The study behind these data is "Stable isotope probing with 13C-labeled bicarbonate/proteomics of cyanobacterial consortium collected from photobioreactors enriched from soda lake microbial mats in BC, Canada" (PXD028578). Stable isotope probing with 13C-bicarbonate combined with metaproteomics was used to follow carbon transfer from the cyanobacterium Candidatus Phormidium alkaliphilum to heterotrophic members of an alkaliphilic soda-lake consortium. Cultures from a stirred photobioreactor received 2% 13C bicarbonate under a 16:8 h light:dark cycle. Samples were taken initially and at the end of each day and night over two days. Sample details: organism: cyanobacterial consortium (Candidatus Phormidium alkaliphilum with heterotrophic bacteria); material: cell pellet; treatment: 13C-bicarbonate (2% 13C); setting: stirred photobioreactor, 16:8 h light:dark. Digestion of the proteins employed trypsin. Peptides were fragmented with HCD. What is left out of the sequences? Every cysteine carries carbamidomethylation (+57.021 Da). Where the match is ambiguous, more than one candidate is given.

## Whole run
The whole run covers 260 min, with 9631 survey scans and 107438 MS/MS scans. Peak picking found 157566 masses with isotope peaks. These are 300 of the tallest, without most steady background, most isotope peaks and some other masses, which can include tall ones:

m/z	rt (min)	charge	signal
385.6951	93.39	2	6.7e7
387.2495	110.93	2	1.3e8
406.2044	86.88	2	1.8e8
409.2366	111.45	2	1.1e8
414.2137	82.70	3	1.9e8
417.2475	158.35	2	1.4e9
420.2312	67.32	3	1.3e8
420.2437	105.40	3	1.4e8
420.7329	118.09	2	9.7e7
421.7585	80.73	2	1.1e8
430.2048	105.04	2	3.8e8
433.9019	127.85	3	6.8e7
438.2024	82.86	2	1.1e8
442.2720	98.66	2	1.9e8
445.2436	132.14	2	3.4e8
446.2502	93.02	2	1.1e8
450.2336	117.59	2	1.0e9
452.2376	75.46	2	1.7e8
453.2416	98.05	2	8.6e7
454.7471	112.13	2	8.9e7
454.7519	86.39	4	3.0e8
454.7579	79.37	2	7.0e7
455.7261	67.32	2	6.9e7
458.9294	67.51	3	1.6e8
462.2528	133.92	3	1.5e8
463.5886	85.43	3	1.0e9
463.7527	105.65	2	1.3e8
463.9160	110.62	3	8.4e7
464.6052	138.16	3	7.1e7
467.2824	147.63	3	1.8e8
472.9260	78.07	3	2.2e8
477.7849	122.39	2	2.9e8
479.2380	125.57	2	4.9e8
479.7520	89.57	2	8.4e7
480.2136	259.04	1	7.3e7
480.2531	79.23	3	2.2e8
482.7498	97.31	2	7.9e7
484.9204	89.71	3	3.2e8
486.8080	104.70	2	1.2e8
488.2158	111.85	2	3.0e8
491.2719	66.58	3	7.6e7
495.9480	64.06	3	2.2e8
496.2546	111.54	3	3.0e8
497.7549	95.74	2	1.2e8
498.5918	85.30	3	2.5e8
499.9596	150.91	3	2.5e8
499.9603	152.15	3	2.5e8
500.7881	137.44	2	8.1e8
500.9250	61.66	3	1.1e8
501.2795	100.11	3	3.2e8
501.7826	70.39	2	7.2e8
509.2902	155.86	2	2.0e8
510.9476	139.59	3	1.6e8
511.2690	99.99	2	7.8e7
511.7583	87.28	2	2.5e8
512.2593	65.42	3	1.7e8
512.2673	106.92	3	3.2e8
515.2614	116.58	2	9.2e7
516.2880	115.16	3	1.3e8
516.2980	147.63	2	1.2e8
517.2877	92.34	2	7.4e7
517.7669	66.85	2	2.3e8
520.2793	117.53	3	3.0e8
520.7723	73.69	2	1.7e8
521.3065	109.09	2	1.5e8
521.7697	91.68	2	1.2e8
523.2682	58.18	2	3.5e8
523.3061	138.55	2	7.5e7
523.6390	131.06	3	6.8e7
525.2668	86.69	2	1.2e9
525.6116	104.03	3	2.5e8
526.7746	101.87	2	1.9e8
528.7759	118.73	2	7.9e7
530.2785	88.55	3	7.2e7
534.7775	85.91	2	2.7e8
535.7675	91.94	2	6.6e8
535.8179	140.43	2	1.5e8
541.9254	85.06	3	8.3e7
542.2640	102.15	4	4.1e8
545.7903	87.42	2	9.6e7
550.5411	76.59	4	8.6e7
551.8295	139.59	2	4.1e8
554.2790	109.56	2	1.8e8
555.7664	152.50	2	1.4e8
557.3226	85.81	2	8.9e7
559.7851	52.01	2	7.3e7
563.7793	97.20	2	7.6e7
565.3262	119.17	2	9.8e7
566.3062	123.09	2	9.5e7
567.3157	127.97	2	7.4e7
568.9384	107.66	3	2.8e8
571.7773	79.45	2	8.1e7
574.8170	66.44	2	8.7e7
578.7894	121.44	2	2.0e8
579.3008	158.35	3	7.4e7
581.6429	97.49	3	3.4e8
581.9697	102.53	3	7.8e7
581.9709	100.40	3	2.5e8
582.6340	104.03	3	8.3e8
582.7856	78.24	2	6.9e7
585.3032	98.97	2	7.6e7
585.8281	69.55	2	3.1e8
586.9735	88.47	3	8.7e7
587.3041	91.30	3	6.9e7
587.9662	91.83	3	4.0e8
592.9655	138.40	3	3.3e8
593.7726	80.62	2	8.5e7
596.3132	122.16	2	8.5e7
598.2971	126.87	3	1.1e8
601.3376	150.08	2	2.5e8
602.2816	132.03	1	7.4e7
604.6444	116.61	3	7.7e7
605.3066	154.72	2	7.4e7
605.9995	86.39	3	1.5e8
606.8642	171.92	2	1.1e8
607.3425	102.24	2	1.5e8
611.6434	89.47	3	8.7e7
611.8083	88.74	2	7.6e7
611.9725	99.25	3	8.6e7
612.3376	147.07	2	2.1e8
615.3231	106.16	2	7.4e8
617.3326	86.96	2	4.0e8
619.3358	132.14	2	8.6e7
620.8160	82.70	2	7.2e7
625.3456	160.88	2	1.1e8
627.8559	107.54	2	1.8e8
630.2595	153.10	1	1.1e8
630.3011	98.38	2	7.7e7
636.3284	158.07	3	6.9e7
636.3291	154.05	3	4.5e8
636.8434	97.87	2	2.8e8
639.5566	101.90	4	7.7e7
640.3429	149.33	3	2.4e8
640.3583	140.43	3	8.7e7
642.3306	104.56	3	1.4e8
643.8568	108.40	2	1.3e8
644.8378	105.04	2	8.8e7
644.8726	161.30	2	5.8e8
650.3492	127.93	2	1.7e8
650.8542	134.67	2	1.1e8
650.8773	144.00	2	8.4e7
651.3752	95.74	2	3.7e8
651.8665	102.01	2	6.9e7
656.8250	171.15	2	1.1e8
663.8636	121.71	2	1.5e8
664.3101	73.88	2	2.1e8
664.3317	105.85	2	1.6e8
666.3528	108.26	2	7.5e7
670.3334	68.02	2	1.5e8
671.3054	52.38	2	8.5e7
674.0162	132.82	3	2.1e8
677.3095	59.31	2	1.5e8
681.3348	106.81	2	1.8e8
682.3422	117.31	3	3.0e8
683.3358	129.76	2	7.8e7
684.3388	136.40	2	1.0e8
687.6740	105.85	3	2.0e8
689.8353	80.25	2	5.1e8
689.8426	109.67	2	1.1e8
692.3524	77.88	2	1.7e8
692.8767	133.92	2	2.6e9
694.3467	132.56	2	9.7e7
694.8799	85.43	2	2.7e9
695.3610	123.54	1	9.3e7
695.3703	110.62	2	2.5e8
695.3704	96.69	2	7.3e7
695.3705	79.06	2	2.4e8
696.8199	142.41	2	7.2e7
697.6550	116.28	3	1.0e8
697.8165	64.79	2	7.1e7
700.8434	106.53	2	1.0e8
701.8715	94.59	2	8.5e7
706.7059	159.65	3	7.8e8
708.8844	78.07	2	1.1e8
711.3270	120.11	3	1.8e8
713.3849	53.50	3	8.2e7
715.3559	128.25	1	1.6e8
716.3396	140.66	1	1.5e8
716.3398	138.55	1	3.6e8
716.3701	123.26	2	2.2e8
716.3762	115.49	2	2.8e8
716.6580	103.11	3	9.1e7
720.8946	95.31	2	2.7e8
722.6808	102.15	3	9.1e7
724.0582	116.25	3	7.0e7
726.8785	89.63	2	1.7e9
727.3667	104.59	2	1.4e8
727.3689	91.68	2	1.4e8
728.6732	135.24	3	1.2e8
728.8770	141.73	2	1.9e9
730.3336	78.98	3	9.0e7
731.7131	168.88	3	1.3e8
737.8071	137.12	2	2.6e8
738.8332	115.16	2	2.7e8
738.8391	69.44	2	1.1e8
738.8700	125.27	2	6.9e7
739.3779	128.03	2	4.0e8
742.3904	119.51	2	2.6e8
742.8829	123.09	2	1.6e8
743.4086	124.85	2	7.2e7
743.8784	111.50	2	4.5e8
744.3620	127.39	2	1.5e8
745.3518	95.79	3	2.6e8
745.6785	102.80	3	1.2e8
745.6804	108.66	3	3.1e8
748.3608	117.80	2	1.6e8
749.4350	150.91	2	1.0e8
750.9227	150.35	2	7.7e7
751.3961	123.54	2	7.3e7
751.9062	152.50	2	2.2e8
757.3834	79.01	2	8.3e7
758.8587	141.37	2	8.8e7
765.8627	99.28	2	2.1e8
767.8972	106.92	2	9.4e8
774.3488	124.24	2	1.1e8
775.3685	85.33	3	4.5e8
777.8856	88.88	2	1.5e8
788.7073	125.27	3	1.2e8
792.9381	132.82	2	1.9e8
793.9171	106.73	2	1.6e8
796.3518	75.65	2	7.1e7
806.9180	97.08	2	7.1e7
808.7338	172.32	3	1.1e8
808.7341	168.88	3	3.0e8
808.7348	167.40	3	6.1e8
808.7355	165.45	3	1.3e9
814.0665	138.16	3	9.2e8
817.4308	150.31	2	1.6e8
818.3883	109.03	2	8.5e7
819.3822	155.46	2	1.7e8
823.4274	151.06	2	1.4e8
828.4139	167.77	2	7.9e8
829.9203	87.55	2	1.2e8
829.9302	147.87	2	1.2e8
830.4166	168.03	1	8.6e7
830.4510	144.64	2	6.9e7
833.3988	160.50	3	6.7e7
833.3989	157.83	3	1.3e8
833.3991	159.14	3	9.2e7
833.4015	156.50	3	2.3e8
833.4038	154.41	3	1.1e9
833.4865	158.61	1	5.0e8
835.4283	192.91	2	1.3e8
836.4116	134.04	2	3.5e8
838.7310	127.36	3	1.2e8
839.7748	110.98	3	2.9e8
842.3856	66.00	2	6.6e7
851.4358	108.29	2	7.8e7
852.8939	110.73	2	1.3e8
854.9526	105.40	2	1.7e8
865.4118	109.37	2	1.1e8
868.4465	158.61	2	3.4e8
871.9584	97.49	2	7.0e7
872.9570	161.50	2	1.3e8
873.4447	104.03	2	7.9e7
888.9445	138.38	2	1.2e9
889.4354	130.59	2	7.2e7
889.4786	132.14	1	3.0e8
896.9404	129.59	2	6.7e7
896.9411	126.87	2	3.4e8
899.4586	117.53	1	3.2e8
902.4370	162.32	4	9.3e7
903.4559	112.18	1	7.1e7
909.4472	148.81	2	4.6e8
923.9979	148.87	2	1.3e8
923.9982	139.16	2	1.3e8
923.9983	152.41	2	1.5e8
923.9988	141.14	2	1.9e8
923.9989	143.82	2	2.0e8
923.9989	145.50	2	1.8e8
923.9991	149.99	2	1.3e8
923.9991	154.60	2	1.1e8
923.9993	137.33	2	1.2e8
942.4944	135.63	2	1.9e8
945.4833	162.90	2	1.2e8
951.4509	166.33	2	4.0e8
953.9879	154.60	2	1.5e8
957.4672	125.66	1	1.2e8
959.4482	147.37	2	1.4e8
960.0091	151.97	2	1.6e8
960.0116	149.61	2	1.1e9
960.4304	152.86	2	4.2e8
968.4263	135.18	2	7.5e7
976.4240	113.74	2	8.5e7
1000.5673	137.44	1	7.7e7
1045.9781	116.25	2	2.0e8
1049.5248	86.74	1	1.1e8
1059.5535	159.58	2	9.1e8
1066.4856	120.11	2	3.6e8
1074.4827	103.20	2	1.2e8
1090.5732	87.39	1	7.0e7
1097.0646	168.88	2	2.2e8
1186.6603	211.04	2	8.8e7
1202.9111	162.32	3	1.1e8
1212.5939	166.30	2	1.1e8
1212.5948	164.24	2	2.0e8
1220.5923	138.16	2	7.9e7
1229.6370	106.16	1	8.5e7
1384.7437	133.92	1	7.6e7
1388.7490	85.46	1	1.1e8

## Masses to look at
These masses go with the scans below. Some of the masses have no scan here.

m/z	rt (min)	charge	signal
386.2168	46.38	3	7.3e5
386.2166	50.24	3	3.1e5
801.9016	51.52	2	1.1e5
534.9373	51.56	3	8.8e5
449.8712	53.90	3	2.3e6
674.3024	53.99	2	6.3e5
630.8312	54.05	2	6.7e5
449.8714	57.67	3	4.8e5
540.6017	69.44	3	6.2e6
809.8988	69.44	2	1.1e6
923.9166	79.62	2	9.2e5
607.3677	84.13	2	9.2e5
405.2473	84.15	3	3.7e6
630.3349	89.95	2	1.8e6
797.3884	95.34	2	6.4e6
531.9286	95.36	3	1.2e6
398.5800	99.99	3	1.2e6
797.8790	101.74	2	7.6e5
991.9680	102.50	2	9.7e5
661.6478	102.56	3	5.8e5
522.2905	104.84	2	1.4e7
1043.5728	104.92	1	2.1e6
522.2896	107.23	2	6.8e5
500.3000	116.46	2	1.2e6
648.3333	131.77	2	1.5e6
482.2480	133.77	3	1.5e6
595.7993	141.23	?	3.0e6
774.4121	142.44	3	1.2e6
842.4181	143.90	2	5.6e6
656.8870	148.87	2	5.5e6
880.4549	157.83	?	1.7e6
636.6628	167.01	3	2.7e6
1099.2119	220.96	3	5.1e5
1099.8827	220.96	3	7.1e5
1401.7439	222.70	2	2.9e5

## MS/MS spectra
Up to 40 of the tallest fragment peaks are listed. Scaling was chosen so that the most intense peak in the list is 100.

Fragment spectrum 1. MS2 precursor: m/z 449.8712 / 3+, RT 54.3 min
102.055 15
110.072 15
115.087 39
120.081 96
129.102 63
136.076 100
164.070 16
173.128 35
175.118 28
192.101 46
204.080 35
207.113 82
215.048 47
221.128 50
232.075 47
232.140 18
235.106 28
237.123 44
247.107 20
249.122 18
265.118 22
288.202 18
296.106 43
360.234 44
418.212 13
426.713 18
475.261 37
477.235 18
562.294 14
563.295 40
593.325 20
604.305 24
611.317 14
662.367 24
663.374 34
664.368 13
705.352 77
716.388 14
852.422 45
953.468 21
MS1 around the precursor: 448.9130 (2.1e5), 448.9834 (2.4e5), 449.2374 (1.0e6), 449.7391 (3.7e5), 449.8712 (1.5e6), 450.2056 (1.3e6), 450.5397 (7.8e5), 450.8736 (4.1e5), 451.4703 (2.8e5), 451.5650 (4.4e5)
Best match: ACYTFTEDGRK, probability 0.99
Peak labels: Imm-E 102.055 | Imm-F 120.081 | y1-H2O 129.102 | Imm-Y 136.076 | a2 204.080 | int. TF-CO 221.128 | b2 232.075 | int. YT-CO 237.123 | int. YT-H2O 247.107 | int. TF 249.122 | int. YT 265.118 | y3 360.234 | y7++ 426.713 | y4 475.261 | y8++ 477.235 | y5 604.305 | y6 705.352 | y7 852.422 | y8 953.468

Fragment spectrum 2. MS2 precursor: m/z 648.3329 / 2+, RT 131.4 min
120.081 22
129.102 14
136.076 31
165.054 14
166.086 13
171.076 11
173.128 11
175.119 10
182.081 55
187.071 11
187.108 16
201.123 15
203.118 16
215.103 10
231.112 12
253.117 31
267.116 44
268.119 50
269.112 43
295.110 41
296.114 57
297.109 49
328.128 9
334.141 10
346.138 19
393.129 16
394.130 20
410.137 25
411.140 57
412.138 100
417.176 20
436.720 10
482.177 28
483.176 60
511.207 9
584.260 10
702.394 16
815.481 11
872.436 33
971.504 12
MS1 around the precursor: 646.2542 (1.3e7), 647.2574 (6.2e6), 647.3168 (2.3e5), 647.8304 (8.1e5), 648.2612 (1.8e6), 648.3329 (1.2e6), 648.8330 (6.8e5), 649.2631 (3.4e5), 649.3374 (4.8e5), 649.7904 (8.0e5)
Best match: TSEYIGQWLAK, probability 0.60
Peak labels: y1-H2O 129.102 | Imm-Y 136.076 | b2-H2O 171.076 | y2-NH3 201.123 | y6 702.394 | y7 815.481

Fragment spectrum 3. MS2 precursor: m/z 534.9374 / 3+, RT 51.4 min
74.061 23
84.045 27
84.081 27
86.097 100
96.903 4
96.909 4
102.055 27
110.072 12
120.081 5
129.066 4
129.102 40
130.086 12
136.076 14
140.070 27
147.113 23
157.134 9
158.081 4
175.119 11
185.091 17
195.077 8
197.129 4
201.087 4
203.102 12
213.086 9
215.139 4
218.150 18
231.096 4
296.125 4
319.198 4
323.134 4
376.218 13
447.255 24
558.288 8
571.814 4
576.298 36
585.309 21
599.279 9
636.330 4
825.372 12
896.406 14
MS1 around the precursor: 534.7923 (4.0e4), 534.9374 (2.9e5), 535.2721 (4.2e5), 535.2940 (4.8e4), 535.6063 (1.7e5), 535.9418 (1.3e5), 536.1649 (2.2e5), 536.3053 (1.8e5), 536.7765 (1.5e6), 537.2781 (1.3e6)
Best match: ETTERPEAIEAGTAK, probability 0.99
Peak labels: y1++ 74.061 | Imm-E-H2O 84.045 | Imm-K-NH3 84.081 | Imm-L/I 86.097 | a1 102.055 | int. AG 129.066 | y1-H2O 129.102 | y1-NH3 130.086 | y1 147.113 | int. EA 201.087 | a2 203.102 | b2-H2O 213.086 | y2 218.150 | b2 231.096 | y3 319.198 | y4 376.218 | y5 447.255 | y6-H2O 558.288 | y11++ 571.814 | y6 576.298 | b5-H2O 599.279 | y12++ 636.330 | b7-H2O 825.372 | b8-H2O 896.406

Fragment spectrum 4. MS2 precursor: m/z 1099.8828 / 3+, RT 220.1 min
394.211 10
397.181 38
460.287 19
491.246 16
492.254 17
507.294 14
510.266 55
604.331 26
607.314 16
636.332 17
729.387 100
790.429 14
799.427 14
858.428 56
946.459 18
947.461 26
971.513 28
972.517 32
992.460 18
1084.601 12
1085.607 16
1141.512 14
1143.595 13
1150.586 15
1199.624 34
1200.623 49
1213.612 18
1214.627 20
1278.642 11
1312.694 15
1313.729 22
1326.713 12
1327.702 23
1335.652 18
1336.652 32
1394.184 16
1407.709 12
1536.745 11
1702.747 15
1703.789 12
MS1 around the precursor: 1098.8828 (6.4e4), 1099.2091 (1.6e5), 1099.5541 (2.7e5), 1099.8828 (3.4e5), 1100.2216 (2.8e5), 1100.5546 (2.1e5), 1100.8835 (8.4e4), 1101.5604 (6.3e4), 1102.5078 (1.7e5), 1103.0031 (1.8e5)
Best match: GLIREDFDPVAIAQAYEAGGASCLSVLTDQK at M+3, probability 0.80 / GLIREDFDPVAIAQ(deam)AYEAGGASCLSVLTDQK at M+2, probability 0.10
A deamidated peptide is hard to tell from a heavier isotope of the unmodified one.
Peak labels under the best match: y4 491.246 | y5 604.331 | b11++ 607.314 | y7 790.429 | b8 946.459 | b8 isotope 947.461 | y10 1150.586 | b11 1213.612 | y12 1278.642 | b12 1326.713 | y13 1335.652 | y13 isotope 1336.652 | b27-NH3++ 1394.184

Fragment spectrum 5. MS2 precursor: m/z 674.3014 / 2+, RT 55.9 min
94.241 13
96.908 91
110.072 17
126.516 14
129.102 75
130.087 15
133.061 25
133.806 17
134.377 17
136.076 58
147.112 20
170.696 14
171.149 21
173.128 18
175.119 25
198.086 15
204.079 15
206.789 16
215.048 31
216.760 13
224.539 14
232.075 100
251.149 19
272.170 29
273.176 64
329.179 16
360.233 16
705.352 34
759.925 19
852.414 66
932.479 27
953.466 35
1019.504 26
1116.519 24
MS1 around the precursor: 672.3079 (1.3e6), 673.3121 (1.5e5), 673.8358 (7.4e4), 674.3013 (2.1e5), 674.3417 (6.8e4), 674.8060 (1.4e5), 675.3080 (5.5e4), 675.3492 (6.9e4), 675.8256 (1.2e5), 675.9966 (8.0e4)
Same neutral mass as scan 1, in a different charge state, but 2 min later. Shared peaks include scan 1's b2, y3, y6, y7 and y8.
Best match: ACYTFTEDGRK, probability 0.99
Peak labels: y1-H2O 129.102 | y1-NH3 130.087 | Imm-Y 136.076 | y1 147.112 | a2 204.079 | b2 232.075 | y3 360.233 | y6 705.352 | y7 852.414 | y8 953.466 | y9 1116.519

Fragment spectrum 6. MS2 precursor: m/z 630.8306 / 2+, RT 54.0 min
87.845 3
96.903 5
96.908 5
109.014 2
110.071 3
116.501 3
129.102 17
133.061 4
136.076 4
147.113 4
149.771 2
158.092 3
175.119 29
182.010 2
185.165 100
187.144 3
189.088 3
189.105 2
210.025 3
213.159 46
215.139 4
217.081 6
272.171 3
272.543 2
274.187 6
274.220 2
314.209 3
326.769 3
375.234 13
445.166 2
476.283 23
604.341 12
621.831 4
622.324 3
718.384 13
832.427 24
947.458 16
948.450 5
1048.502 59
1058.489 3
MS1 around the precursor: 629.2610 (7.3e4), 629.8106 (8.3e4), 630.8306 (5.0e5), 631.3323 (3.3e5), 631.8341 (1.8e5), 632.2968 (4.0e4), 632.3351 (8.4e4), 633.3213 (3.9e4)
Best match: VLTDNNQTTVR, probability 0.99
Peak labels: y1-NH3 158.092 | y1 175.119 | a2 185.165 | int. LT-CO 187.144 | int. TD-CO 189.088 | b2 213.159 | int. LT 215.139 | int. TD 217.081 | y2 274.187 | b3 314.209 | y3 375.234 | int. TDNN 445.166 | y4 476.283 | y5 604.341 | precursor-H2O++ 621.831 | y6 718.384 | y7 832.427 | y8 947.458 | y9 1048.502

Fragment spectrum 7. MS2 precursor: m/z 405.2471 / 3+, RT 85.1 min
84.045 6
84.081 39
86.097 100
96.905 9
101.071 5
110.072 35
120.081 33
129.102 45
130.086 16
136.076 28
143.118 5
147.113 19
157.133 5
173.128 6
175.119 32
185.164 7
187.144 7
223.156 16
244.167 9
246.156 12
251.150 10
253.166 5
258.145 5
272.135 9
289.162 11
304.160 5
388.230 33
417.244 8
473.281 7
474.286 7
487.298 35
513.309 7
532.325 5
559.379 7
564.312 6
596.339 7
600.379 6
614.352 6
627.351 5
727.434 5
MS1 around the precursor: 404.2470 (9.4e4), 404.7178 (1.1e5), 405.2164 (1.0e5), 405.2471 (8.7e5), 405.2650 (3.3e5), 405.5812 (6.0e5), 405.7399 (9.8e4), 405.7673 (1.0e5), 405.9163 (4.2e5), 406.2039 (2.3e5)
Best match: KEALATLVVNR, probability 0.99
Peak labels: Imm-E-H2O 84.045 | Imm-K-NH3 84.081 | Imm-L/I 86.097 | y1 175.119 | b2 258.145 | y2-NH3 272.135 | y2 289.162 | y3 388.230 | y4 487.298 | b6-H2O 596.339 | y5 600.379 | b6 614.352 | b7 727.434

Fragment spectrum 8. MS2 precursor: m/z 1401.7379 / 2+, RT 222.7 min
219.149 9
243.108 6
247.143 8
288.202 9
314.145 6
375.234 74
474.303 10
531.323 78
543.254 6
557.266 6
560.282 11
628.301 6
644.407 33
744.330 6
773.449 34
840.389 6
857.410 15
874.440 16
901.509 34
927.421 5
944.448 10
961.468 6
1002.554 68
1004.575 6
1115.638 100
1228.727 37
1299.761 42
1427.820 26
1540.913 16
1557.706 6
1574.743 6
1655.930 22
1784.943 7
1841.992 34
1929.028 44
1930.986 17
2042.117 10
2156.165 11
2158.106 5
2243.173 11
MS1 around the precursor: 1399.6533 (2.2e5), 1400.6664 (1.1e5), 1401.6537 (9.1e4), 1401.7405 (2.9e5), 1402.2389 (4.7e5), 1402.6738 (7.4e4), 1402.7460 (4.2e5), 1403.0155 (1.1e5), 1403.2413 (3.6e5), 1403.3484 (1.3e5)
Best match: FVANQSNLSGEDLQAILTQEIGVSLR, probability 0.99
Peak labels: a2 219.149 | int. NQ 243.108 | b2 247.143 | y2 288.202 | int. ANQ 314.145 | y3 375.234 | y4 474.303 | y5 531.323 | b5-NH3 543.254 | b5 560.282 | y6 644.407 | b7-NH3 744.330 | y7 773.449 | b8-NH3 857.410 | b8 874.440 | y8 901.509 | b9-NH3 944.448 | b9 961.468 | y9 1002.554 | y10 1115.638 | y11 1228.727 | y12 1299.761 | y13 1427.820 | y14 1540.913 | b15-NH3 1557.706 | b15 1574.743 | y15 1655.930 | y17 1841.992 | y18 1929.028 | y19 2042.117 | y20 2156.165 | y21 2243.173

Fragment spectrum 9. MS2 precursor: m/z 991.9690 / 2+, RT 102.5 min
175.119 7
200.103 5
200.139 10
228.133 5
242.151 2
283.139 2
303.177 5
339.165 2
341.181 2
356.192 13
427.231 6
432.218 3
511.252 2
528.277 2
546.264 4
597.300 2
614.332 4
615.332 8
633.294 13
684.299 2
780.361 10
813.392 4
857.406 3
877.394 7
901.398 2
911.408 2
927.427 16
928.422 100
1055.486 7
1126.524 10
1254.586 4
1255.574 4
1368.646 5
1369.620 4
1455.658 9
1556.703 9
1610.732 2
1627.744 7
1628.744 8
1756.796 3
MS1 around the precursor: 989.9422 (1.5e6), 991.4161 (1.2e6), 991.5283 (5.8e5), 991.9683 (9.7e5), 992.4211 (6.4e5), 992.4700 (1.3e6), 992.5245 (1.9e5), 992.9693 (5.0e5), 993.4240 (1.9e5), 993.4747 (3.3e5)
Best match: NLQATSNQAQFFSNEQR, probability 0.99
Peak labels: y1 175.119 | int. QA 200.103 | a2 200.139 | b2 228.133 | int. LQ 242.151 | y2 303.177 | b3-NH3 339.165 | b3 356.192 | b4 427.231 | y3 432.218 | b5-NH3 511.252 | b5 528.277 | y4 546.264 | b6-H2O 597.300 | y5 633.294 | y6 780.361 | b8 857.406 | y7 927.427 | y8 1055.486 | y9 1126.524 | y10 1254.586 | y12 1455.658 | y13 1556.703 | y14-NH3 1610.732 | y14 1627.744 | y14 isotope 1628.744

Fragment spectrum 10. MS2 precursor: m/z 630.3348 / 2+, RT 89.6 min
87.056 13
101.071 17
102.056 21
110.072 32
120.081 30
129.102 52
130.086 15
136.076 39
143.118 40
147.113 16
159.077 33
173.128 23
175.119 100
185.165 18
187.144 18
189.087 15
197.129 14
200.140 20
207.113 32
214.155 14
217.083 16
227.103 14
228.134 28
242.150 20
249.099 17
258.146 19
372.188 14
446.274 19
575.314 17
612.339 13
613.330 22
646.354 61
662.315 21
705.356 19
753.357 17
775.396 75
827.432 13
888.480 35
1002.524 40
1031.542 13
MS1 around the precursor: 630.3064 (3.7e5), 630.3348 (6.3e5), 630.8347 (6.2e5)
Best match: TGVNLEAETVAR, probability 0.99
Peak labels: Imm-N 87.056 | Imm-E 102.056 | b2 159.077 | y1 175.119 | b3 258.146 | b4 372.188 | y4 446.274 | y5 575.314 | y6 646.354 | y7 775.396 | y8 888.480 | y9 1002.524

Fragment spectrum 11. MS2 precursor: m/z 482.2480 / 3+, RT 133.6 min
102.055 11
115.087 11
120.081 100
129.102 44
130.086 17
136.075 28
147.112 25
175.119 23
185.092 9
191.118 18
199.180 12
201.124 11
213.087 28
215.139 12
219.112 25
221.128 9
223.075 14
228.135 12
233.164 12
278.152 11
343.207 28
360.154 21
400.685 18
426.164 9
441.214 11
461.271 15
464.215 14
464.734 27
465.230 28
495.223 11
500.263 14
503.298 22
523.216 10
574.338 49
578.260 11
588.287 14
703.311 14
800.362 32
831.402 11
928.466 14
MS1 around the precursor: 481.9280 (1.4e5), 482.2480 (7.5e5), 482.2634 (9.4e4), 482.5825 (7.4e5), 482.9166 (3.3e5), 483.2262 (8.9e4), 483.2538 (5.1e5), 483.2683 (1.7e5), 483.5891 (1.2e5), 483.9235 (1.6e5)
Best match: GGLFAAPDFYMKK, probability 0.90
Peak labels: Imm-F 120.081 | y1-H2O 129.102 | y1-NH3 130.086 | Imm-Y 136.075 | y1 147.112 | b3 228.135 | int. PDF 360.154 | int. DFY 426.164 | y7++ 464.734 | int. PDFY 523.216 | y6 831.402 | y7 928.466

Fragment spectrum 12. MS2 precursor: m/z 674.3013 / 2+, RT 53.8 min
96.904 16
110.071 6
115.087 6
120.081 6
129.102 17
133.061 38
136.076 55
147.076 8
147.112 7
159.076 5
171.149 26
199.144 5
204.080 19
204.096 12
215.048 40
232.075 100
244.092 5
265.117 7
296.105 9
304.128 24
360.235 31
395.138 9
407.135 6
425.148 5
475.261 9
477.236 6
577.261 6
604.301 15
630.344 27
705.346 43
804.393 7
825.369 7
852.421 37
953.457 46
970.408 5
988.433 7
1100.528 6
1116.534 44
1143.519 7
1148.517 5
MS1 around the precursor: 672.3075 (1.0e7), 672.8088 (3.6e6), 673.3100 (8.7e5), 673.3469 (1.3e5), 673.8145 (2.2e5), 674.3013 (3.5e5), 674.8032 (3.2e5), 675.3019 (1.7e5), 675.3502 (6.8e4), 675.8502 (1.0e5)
The same precursor as scan 5, but 2 min earlier. Shared peaks include scan 5's b2, y1, y3, y6, y7, y8 and y9.
Best match: ACYTFTEDGRK, probability 0.99
Peak labels: Imm-F 120.081 | y1-H2O 129.102 | Imm-Y 136.076 | y1 147.112 | a2 204.080 | b2 232.075 | int. YT 265.117 | y3 360.235 | b3 395.138 | int. CYT-H2O 407.135 | int. CYT 425.148 | y4 475.261 | y8++ 477.236 | y5 604.301 | y6 705.346 | y7 852.421 | y8 953.457 | y9 1116.534

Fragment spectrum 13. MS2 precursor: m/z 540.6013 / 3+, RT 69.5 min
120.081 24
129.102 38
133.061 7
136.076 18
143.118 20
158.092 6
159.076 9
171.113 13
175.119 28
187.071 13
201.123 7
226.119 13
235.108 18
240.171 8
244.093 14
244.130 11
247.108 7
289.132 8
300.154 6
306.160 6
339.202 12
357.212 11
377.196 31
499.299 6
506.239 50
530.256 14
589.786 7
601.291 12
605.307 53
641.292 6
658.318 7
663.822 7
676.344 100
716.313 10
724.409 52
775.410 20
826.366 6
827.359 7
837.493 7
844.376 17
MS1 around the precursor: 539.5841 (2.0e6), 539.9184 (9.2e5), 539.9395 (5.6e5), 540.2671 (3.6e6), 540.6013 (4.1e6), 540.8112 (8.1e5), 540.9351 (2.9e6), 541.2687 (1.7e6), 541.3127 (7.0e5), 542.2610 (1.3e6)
Best match: GEKNTADQVAVEAMR at M+1, probability 0.99
Peak labels: int. VA-CO 143.118 | y1-NH3 158.092 | a2 159.076 | int. VA 171.113 | y1 175.119 | b2 187.071 | int. DQ 244.093 | y2-NH3 289.132 | int. AVE 300.154 | y2 306.160 | y3 377.196 | y4 506.239 | b5 530.256 | b6 601.291 | y5 605.307 | y6 676.344 | b7 716.313 | y7 775.410 | b8-H2O 826.366 | b8-NH3 827.359 | b8 844.376

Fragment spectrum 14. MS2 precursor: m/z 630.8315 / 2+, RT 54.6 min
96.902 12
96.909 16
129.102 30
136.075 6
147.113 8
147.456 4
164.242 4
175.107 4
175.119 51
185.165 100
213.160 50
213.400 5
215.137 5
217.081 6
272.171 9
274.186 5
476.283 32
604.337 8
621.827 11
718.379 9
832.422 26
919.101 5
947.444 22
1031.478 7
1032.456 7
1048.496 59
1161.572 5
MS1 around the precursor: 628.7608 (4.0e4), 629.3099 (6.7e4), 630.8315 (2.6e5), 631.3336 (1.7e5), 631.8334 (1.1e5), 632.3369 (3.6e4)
The same precursor as scan 6. Recurring here: scan 6's y1, y2, y4, y5, y6, y7, y8 and y9.
Best match: VLTDNNQTTVR, probability 0.99
Peak labels: y1 175.119 | a2 185.165 | b2 213.160 | int. LT 215.137 | int. TD 217.081 | y2 274.186 | y4 476.283 | y5 604.337 | precursor-H2O++ 621.827 | y6 718.379 | y7 832.422 | y8 947.444 | y9-NH3 1031.478 | y9 1048.496 | y10 1161.572

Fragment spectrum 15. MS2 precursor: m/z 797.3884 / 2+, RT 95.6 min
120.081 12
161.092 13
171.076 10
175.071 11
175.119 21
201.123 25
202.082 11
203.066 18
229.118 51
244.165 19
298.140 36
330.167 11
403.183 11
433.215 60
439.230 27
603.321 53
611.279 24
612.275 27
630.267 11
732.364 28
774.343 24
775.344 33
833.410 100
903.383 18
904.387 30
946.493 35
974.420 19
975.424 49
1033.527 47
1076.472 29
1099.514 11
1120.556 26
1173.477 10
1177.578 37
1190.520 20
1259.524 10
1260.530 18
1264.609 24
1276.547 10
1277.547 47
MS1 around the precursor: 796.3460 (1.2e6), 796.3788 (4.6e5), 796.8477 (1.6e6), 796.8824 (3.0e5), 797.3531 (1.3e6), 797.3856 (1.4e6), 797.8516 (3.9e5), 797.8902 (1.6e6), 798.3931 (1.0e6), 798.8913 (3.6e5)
Best match: IDTSGSSITEGIGNSR, probability 0.99
Peak labels: int. SS 175.071 | y1 175.119 | a2 201.123 | int. NS 202.082 | b2 229.118 | b3 330.167 | y4 433.215 | y6 603.321 | b7-H2O 630.267 | y7 732.364 | y8 833.410 | y9 946.493 | y10 1033.527 | y11 1120.556 | y12 1177.578 | y13 1264.609
Probable second peptide in the scan: DSISNTAEYGDYTR, 2+, precursor 796.34. Ions: b2 203.066 | b4 403.183 | y3 439.230 | y5 611.279 | y6 774.343 | y7 903.383 | y8 974.420 | y11 1276.547

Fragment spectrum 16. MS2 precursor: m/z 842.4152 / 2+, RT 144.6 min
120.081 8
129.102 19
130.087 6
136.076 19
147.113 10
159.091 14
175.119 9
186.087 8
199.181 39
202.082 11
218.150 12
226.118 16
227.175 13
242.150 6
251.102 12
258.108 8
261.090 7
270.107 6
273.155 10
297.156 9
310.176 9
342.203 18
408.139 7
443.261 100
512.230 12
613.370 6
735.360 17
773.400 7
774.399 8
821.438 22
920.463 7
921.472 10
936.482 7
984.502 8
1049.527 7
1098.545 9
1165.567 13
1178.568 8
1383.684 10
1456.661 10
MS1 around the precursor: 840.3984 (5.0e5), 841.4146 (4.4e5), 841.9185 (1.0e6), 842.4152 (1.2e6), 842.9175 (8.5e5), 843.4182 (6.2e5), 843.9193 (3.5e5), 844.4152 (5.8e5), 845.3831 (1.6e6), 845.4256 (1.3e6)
Best match: SGGVGDLNYPLVSDYK, probability 0.99
Peak labels: y1-H2O 129.102 | y1-NH3 130.087 | Imm-Y 136.076 | y1 147.113 | b3 202.082 | y2 310.176 | y4 512.230 | y7 821.438 | y8 984.502 | y9 1098.545 | y12 1383.684

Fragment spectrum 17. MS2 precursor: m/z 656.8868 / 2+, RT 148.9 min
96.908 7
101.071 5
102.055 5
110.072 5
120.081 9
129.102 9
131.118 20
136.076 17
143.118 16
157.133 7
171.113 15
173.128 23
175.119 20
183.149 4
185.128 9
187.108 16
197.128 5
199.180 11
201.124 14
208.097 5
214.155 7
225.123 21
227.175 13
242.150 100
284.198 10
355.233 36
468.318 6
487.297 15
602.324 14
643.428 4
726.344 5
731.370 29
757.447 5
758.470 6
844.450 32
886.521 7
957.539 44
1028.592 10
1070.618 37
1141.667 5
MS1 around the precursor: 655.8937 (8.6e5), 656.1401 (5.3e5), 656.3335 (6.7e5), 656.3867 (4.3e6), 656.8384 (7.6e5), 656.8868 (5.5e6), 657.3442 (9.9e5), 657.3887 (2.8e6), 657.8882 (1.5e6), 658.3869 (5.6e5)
Best match: IQILLEDIQAR at M+1, probability 0.99
Peak labels: Imm-Q 101.071 | Imm-E 102.055 | y1 175.119 | int. IL-CO 199.180 | a2 214.155 | b2-NH3 225.123 | int. IL 227.175 | b2 242.150 | b3 355.233 | b4 468.318 | y4 487.297 | y5 602.324 | y6 731.370 | y7 844.450 | y8 957.539 | y9 1070.618

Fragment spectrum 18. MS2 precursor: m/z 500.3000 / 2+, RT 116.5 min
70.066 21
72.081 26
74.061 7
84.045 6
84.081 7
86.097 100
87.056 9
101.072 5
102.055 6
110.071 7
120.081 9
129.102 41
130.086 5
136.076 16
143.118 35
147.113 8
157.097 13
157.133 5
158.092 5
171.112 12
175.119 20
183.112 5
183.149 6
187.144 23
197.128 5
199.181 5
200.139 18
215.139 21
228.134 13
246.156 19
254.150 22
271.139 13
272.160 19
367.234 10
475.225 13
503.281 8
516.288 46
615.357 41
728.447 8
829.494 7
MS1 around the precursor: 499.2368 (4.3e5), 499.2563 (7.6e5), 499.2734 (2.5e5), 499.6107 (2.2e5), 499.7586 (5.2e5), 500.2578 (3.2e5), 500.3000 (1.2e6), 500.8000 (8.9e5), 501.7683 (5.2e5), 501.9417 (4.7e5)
Best match: GITLVGNLGR, probability 0.99
Peak labels: Imm-V 72.081 | Imm-T 74.061 | Imm-L/I 86.097 | Imm-N 87.056 | int. VG-CO 129.102 | a2 143.118 | int. VG 157.097 | y1-NH3 158.092 | b2 171.112 | y1 175.119 | int. IT-CO 187.144 | int. IT-H2O 197.128 | int. NL-CO 200.139 | int. IT 215.139 | int. NL 228.134 | b3-H2O 254.150 | int. VGN 271.139 | b3 272.160 | b4-H2O 367.234 | y5 516.288 | y6 615.357 | y7 728.447 | y8 829.494

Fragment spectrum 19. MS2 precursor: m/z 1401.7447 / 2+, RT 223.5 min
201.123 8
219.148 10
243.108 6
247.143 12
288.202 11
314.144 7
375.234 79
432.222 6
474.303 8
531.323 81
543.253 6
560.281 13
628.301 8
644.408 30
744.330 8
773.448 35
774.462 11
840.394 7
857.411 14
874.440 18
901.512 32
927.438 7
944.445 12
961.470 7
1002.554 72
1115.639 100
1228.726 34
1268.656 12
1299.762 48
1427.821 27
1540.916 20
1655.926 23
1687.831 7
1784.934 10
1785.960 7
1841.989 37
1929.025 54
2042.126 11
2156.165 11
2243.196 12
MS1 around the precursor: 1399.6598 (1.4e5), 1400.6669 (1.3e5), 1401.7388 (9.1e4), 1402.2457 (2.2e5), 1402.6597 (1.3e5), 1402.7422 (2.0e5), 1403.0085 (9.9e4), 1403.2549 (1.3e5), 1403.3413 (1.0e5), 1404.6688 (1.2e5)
Same precursor as scan 8. Shared peaks include that scan's y13, y14, y15, y17, y18, y19, y20 and y21.
Best match: FVANQSNLSGEDLQAILTQEIGVSLR, probability 0.90
Peak labels: int. LS 201.123 | a2 219.148 | int. NQ 243.108 | b2 247.143 | y2 288.202 | int. ANQ 314.144 | y3 375.234 | b4 432.222 | y4 474.303 | y5 531.323 | b5-NH3 543.253 | b5 560.281 | y6 644.408 | b7-NH3 744.330 | y7 773.448 | b8-NH3 857.411 | b8 874.440 | y8 901.512 | b9-NH3 944.445 | b9 961.470 | y9 1002.554 | y10 1115.639 | y11 1228.726 | y12 1299.762 | y13 1427.821 | y14 1540.916 | y15 1655.926 | b16 1687.831 | y17 1841.989 | y18 1929.025 | y19 2042.126 | y20 2156.165 | y21 2243.196

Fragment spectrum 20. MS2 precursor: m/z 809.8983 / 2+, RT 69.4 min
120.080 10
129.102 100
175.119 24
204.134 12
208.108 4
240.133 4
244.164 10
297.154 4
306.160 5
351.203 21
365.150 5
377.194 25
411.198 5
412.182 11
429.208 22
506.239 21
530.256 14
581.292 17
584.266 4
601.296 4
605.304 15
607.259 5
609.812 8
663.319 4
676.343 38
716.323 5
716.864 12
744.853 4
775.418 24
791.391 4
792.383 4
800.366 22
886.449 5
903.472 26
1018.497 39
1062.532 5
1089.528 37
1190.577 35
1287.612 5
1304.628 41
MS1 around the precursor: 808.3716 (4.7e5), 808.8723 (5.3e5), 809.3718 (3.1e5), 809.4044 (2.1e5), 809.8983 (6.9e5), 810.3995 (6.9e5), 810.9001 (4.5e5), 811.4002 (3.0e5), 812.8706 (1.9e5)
Best match: GEKNTADQVAVEAMR, probability 0.99
Peak labels: y1 175.119 | b3-H2O 297.154 | y2 306.160 | y3 377.194 | b4-H2O 411.198 | b4-NH3 412.182 | b4 429.208 | y4 506.239 | b5 530.256 | b6-NH3 584.266 | b6 601.296 | y5 605.304 | y6 676.343 | b7 716.323 | y13++ 716.864 | y7 775.418 | y8-NH3 886.449 | y8 903.472 | y9 1018.497 | y10 1089.528 | y11 1190.577 | y12-NH3 1287.612 | y12 1304.628

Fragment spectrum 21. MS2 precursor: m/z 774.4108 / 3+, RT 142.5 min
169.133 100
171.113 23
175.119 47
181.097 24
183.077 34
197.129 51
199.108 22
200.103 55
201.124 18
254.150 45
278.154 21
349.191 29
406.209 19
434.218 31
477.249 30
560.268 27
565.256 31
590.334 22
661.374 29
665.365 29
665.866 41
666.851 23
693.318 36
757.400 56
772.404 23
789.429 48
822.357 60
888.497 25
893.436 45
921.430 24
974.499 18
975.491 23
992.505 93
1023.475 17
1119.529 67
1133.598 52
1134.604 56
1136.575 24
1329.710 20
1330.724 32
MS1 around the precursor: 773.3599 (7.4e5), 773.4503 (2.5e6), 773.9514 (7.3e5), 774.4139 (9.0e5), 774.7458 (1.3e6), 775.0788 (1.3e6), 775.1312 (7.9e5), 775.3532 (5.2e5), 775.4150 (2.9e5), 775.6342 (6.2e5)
Best match: KETYNSLGVPVGSTVQAIQAMK, probability 0.99
Peak labels: int. GVP 254.150 | y2 278.154 | y3 349.191 | y4 477.249 | y5 590.334 | y6 661.374 | y13++ 665.365 | y13++ isotope 665.866 | y7-NH3 772.404 | y7 789.429 | y8 888.497 | b8 893.436 | b9-H2O 974.499 | b9 992.505 | y11 1133.598 | y11 isotope 1134.604 | y13 1329.710 | y13 isotope 1330.724

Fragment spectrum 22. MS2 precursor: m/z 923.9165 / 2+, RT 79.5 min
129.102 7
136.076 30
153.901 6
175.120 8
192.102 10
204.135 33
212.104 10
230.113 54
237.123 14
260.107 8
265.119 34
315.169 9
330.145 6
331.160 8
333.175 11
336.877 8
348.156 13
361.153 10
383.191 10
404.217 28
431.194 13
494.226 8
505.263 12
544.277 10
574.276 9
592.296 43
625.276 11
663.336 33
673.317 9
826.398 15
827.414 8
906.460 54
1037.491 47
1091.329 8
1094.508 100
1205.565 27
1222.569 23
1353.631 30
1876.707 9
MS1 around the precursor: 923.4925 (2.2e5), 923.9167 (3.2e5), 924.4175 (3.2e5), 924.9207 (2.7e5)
Best match: YTTQMQGPNYASTAEGK, probability 0.99
Peak labels: y1-H2O 129.102 | Imm-Y 136.076 | y2 204.135 | int. PN 212.104 | int. TQ 230.113 | a2 237.123 | int. QM 260.107 | b2 265.119 | y3-H2O 315.169 | int. TTQ 331.160 | y3 333.175 | b3-H2O 348.156 | int. TQM 361.153 | y4 404.217 | b4 494.226 | y5 505.263 | y6-H2O 574.276 | y6 592.296 | b5 625.276 | y7 663.336 | y8 826.398 | y10 1037.491 | y11 1094.508 | y12-NH3 1205.565 | y12 1222.569 | y13 1353.631

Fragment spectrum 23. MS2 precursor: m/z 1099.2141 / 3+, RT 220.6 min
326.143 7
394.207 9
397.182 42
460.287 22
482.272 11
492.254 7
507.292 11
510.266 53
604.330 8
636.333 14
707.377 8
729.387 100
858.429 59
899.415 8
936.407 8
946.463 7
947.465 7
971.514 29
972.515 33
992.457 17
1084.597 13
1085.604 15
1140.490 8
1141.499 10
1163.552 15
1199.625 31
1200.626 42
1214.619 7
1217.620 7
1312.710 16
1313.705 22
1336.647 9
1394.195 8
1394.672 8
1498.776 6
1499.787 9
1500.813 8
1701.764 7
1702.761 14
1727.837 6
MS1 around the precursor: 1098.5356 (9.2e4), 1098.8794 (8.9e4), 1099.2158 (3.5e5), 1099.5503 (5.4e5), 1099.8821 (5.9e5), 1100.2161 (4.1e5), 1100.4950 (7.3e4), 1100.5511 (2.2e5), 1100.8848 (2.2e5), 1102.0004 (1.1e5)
Best match: unassigned

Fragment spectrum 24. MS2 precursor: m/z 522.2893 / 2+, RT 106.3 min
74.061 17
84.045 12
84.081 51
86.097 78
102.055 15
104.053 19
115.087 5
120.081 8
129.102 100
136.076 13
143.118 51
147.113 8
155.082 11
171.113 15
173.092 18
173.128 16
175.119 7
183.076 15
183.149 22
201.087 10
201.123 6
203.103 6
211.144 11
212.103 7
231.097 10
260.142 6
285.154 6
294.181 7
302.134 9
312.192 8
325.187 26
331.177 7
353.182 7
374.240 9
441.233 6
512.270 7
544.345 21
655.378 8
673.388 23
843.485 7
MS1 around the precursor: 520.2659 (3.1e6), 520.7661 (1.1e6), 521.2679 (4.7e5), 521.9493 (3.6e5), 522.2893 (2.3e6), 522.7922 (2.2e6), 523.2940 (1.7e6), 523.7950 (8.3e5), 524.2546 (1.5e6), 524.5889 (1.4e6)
Best match: EAGIEGINIK, probability 0.99
Peak labels: Imm-E-H2O 84.045 | Imm-K-NH3 84.081 | Imm-L/I 86.097 | a1 102.055 | y1-H2O 129.102 | y1 147.113 | a2 173.092 | b2-H2O 183.076 | b2 201.087 | int. GIN 285.154 | b4-H2O 353.182 | y3 374.240 | y5 544.345 | y6-H2O 655.378 | y6 673.388 | y8 843.485

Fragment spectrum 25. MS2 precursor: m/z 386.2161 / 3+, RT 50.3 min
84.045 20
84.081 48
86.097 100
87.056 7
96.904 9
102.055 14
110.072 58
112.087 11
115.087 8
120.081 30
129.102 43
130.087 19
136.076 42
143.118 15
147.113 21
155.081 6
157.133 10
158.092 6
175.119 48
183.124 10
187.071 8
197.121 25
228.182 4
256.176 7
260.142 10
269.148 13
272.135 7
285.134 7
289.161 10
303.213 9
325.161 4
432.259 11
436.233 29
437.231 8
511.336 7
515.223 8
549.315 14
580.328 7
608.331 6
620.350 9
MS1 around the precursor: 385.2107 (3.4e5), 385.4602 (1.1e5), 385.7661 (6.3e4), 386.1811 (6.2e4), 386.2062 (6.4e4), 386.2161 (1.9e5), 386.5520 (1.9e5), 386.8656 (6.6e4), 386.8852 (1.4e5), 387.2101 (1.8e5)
Best match: RVHGSALFNR, probability 0.99
Peak labels: Imm-L/I 86.097 | Imm-N 87.056 | Imm-H 110.072 | Imm-R-NH3 112.087 | b2-NH3++ 120.081 | y1-NH3 158.092 | y1 175.119 | b3++ 197.121 | a2 228.182 | b2 256.176 | b5-H2O++ 260.142 | b5++ 269.148 | y2-NH3 272.135 | y2 289.161 | y3 436.233 | y4 549.315 | a6 580.328 | b6 608.331 | y5 620.350

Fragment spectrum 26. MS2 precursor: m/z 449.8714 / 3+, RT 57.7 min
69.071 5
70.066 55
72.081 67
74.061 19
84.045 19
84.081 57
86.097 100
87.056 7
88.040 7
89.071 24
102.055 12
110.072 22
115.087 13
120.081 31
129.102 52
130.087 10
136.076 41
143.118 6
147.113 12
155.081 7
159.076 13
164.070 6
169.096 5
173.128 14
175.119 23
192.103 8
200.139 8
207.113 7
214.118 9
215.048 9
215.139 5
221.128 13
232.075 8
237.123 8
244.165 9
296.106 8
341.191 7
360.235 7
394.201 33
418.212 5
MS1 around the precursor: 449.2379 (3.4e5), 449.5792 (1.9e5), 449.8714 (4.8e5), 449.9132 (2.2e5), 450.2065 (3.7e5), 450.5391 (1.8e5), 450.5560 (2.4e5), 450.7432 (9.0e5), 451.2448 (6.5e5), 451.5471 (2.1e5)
Same neutral mass as scan 5, at another charge, but 2 min later. Shared peaks include scan 5's b2, y1 and y3.
Best match: ACYTFTEDGRK, probability 0.90
Peak labels: y1++ 74.061 | Imm-E-H2O 84.045 | Imm-K-NH3 84.081 | Imm-D 88.040 | Imm-E 102.055 | Imm-F 120.081 | y1-H2O 129.102 | y1-NH3 130.087 | Imm-Y 136.076 | y1 147.113 | b2 232.075 | y3 360.235

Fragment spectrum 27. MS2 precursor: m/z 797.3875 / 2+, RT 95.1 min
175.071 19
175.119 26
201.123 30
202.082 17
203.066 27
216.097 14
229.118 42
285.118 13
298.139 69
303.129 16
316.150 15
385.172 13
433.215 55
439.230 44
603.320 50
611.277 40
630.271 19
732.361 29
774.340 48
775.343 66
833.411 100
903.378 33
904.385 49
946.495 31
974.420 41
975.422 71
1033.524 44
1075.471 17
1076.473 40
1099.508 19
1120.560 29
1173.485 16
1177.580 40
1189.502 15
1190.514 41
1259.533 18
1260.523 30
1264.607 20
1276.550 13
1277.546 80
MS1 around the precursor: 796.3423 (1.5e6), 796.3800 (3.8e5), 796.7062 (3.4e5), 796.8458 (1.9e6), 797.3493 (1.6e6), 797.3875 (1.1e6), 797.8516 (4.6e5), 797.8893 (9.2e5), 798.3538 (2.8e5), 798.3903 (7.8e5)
Same precursor as scan 15. Recurring here: that scan's y6, y7, y8, y9, y10, y11, y12 and y13.
Best match: IDTSGSSITEGIGNSR, probability 0.99
Peak labels: y1 175.119 | a2 201.123 | b2 229.118 | y4 433.215 | y6 603.320 | b7-H2O 630.271 | y7 732.361 | y8 833.411 | y9 946.495 | y10 1033.524 | y11 1120.560 | y12 1177.580 | y13 1264.607

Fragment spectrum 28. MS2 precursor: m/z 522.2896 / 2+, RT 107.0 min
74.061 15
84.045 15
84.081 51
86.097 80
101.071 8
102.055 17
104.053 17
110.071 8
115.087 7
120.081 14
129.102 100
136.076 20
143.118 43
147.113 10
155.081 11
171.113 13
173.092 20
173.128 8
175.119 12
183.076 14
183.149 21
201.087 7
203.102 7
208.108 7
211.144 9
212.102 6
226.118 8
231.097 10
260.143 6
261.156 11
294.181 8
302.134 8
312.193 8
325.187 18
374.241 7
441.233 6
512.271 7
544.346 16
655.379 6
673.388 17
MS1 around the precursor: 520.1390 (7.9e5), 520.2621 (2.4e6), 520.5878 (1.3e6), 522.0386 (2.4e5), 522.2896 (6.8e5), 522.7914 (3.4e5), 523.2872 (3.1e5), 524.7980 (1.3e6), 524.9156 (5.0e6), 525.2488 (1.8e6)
The same precursor as scan 24. Recurring here: scan 24's b2, y1, y3, y5 and y6.
Best match: EAGIEGINIK, probability 0.99
Peak labels: Imm-E-H2O 84.045 | Imm-K-NH3 84.081 | Imm-L/I 86.097 | a1 102.055 | y1-H2O 129.102 | y1 147.113 | a2 173.092 | b2-H2O 183.076 | b2 201.087 | y3 374.241 | y5 544.346 | y6-H2O 655.379 | y6 673.388

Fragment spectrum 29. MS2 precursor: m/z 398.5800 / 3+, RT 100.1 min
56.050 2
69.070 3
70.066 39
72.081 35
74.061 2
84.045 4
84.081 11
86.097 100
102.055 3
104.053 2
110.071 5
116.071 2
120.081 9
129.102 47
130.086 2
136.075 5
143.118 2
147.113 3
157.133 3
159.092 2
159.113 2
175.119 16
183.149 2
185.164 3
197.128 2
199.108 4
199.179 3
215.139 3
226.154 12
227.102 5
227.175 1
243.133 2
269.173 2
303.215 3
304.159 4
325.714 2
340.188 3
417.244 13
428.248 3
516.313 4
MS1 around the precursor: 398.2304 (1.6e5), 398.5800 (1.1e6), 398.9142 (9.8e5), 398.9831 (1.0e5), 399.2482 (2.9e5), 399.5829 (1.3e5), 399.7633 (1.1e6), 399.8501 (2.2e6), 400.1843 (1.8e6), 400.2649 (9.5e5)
Best match: LPKPEIVIER, probability 0.99
Peak labels: Imm-P 70.066 | Imm-V 72.081 | Imm-E-H2O 84.045 | Imm-K-NH3 84.081 | Imm-L/I 86.097 | Imm-E 102.055 | y1 175.119 | a2 183.149 | int. PE-CO 199.108 | int. EI-CO 215.139 | int. PK 226.154 | int. PE 227.102 | int. EI 243.133 | y2 304.159 | int. PEI 340.188 | y3 417.244 | y7++ 428.248 | y4 516.313

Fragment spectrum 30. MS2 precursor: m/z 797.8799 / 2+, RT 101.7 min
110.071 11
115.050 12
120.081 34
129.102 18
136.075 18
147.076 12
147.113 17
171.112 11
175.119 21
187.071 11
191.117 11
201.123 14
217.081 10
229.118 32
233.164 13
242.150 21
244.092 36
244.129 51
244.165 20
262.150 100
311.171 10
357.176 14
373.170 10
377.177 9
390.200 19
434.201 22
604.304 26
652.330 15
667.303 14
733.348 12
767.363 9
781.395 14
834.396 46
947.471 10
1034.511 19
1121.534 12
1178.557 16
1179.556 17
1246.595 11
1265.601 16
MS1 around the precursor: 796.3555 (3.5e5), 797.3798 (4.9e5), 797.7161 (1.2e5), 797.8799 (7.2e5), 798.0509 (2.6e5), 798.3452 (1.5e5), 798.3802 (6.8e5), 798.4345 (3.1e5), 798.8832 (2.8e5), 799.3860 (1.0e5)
Against scan 15, this peptide measures about 0.98 Da heavier. Recurring here: that scan's b2 and y1. Moved by the same mass: scan 15's y4 to 434.201, y6 to 604.304, y7 to 733.348, y8 to 834.396, y9 to 947.471.
Best match: IDTSGSSITEGIGN(deam)SR, probability 0.99
Peak labels: int. GI 171.112 | y1 175.119 | int. EG 187.071 | a2 201.123 | int. DT 217.081 | b2 229.118 | y2 262.150 | int. EGIG 357.176 | int. IGN(deam)S 373.170 | y3 377.177 | y4 434.201 | y6 604.304 | y7 733.348 | y8 834.396 | y9 947.471 | y10 1034.511 | y11 1121.534 | y12 1178.557 | y12 isotope 1179.556 | y13 1265.601

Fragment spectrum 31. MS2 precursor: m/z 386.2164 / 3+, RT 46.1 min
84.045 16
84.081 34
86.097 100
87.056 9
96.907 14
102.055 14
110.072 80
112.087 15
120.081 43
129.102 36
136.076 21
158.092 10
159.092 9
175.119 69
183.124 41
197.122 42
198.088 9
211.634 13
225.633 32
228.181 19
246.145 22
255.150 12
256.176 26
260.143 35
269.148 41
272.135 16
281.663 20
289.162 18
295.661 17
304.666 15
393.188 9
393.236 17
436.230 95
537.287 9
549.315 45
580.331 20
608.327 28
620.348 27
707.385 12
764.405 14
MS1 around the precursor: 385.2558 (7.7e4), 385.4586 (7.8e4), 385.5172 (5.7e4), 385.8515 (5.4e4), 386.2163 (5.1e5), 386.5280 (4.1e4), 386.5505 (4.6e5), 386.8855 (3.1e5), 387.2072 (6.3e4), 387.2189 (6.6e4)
The same precursor as scan 25, but 4 min earlier. Recurring here: that scan's b3++, b5++, b6, y1, y2, y3, y4 and y5.
Best match: RVHGSALFNR, probability 0.99
Peak labels: Imm-L/I 86.097 | Imm-N 87.056 | Imm-H 110.072 | Imm-R-NH3 112.087 | b2-NH3++ 120.081 | y1-NH3 158.092 | y1 175.119 | b3++ 197.122 | b4++ 225.633 | a2 228.181 | b2 256.176 | b5-H2O++ 260.143 | b5++ 269.148 | y2-NH3 272.135 | y2 289.162 | b6-H2O++ 295.661 | b6++ 304.666 | b3 393.236 | y3 436.230 | b5 537.287 | y4 549.315 | a6 580.331 | b6 608.327 | y5 620.348 | y6 707.385 | y7 764.405

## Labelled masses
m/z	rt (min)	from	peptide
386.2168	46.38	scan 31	RVHGSALFNR
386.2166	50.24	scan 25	RVHGSALFNR
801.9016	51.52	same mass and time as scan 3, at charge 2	ETTERPEAIEAGTAK
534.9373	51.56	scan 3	ETTERPEAIEAGTAK
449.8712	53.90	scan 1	ACYTFTEDGRK
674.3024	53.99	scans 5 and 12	ACYTFTEDGRK
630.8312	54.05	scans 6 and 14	VLTDNNQTTVR
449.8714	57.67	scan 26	ACYTFTEDGRK
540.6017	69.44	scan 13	GEKNTADQVAVEAMR at M+1
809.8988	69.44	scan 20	GEKNTADQVAVEAMR
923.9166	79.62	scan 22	YTTQMQGPNYASTAEGK
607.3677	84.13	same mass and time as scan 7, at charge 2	KEALATLVVNR
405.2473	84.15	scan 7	KEALATLVVNR
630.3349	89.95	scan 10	TGVNLEAETVAR
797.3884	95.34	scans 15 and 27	IDTSGSSITEGIGNSR
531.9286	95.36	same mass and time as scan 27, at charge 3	IDTSGSSITEGIGNSR
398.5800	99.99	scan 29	LPKPEIVIER
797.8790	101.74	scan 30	IDTSGSSITEGIGN(deam)SR
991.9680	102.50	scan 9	NLQATSNQAQFFSNEQR
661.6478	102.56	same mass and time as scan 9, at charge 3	NLQATSNQAQFFSNEQR
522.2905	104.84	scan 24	EAGIEGINIK
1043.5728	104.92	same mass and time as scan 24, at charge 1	EAGIEGINIK
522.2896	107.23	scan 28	EAGIEGINIK
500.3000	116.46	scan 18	GITLVGNLGR
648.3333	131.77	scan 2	TSEYIGQWLAK (uncertain)
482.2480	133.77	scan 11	GGLFAAPDFYMKK
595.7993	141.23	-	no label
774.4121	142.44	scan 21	KETYNSLGVPVGSTVQAIQAMK
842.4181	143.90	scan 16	SGGVGDLNYPLVSDYK
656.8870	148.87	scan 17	IQILLEDIQAR at M+1
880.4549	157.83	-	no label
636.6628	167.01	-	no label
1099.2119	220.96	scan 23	no label
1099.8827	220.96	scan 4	GLIREDFDPVAIAQAYEAGGASCLSVLTDQK at M+3 (uncertain)
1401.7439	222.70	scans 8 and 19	FVANQSNLSGEDLQAILTQEIGVSLR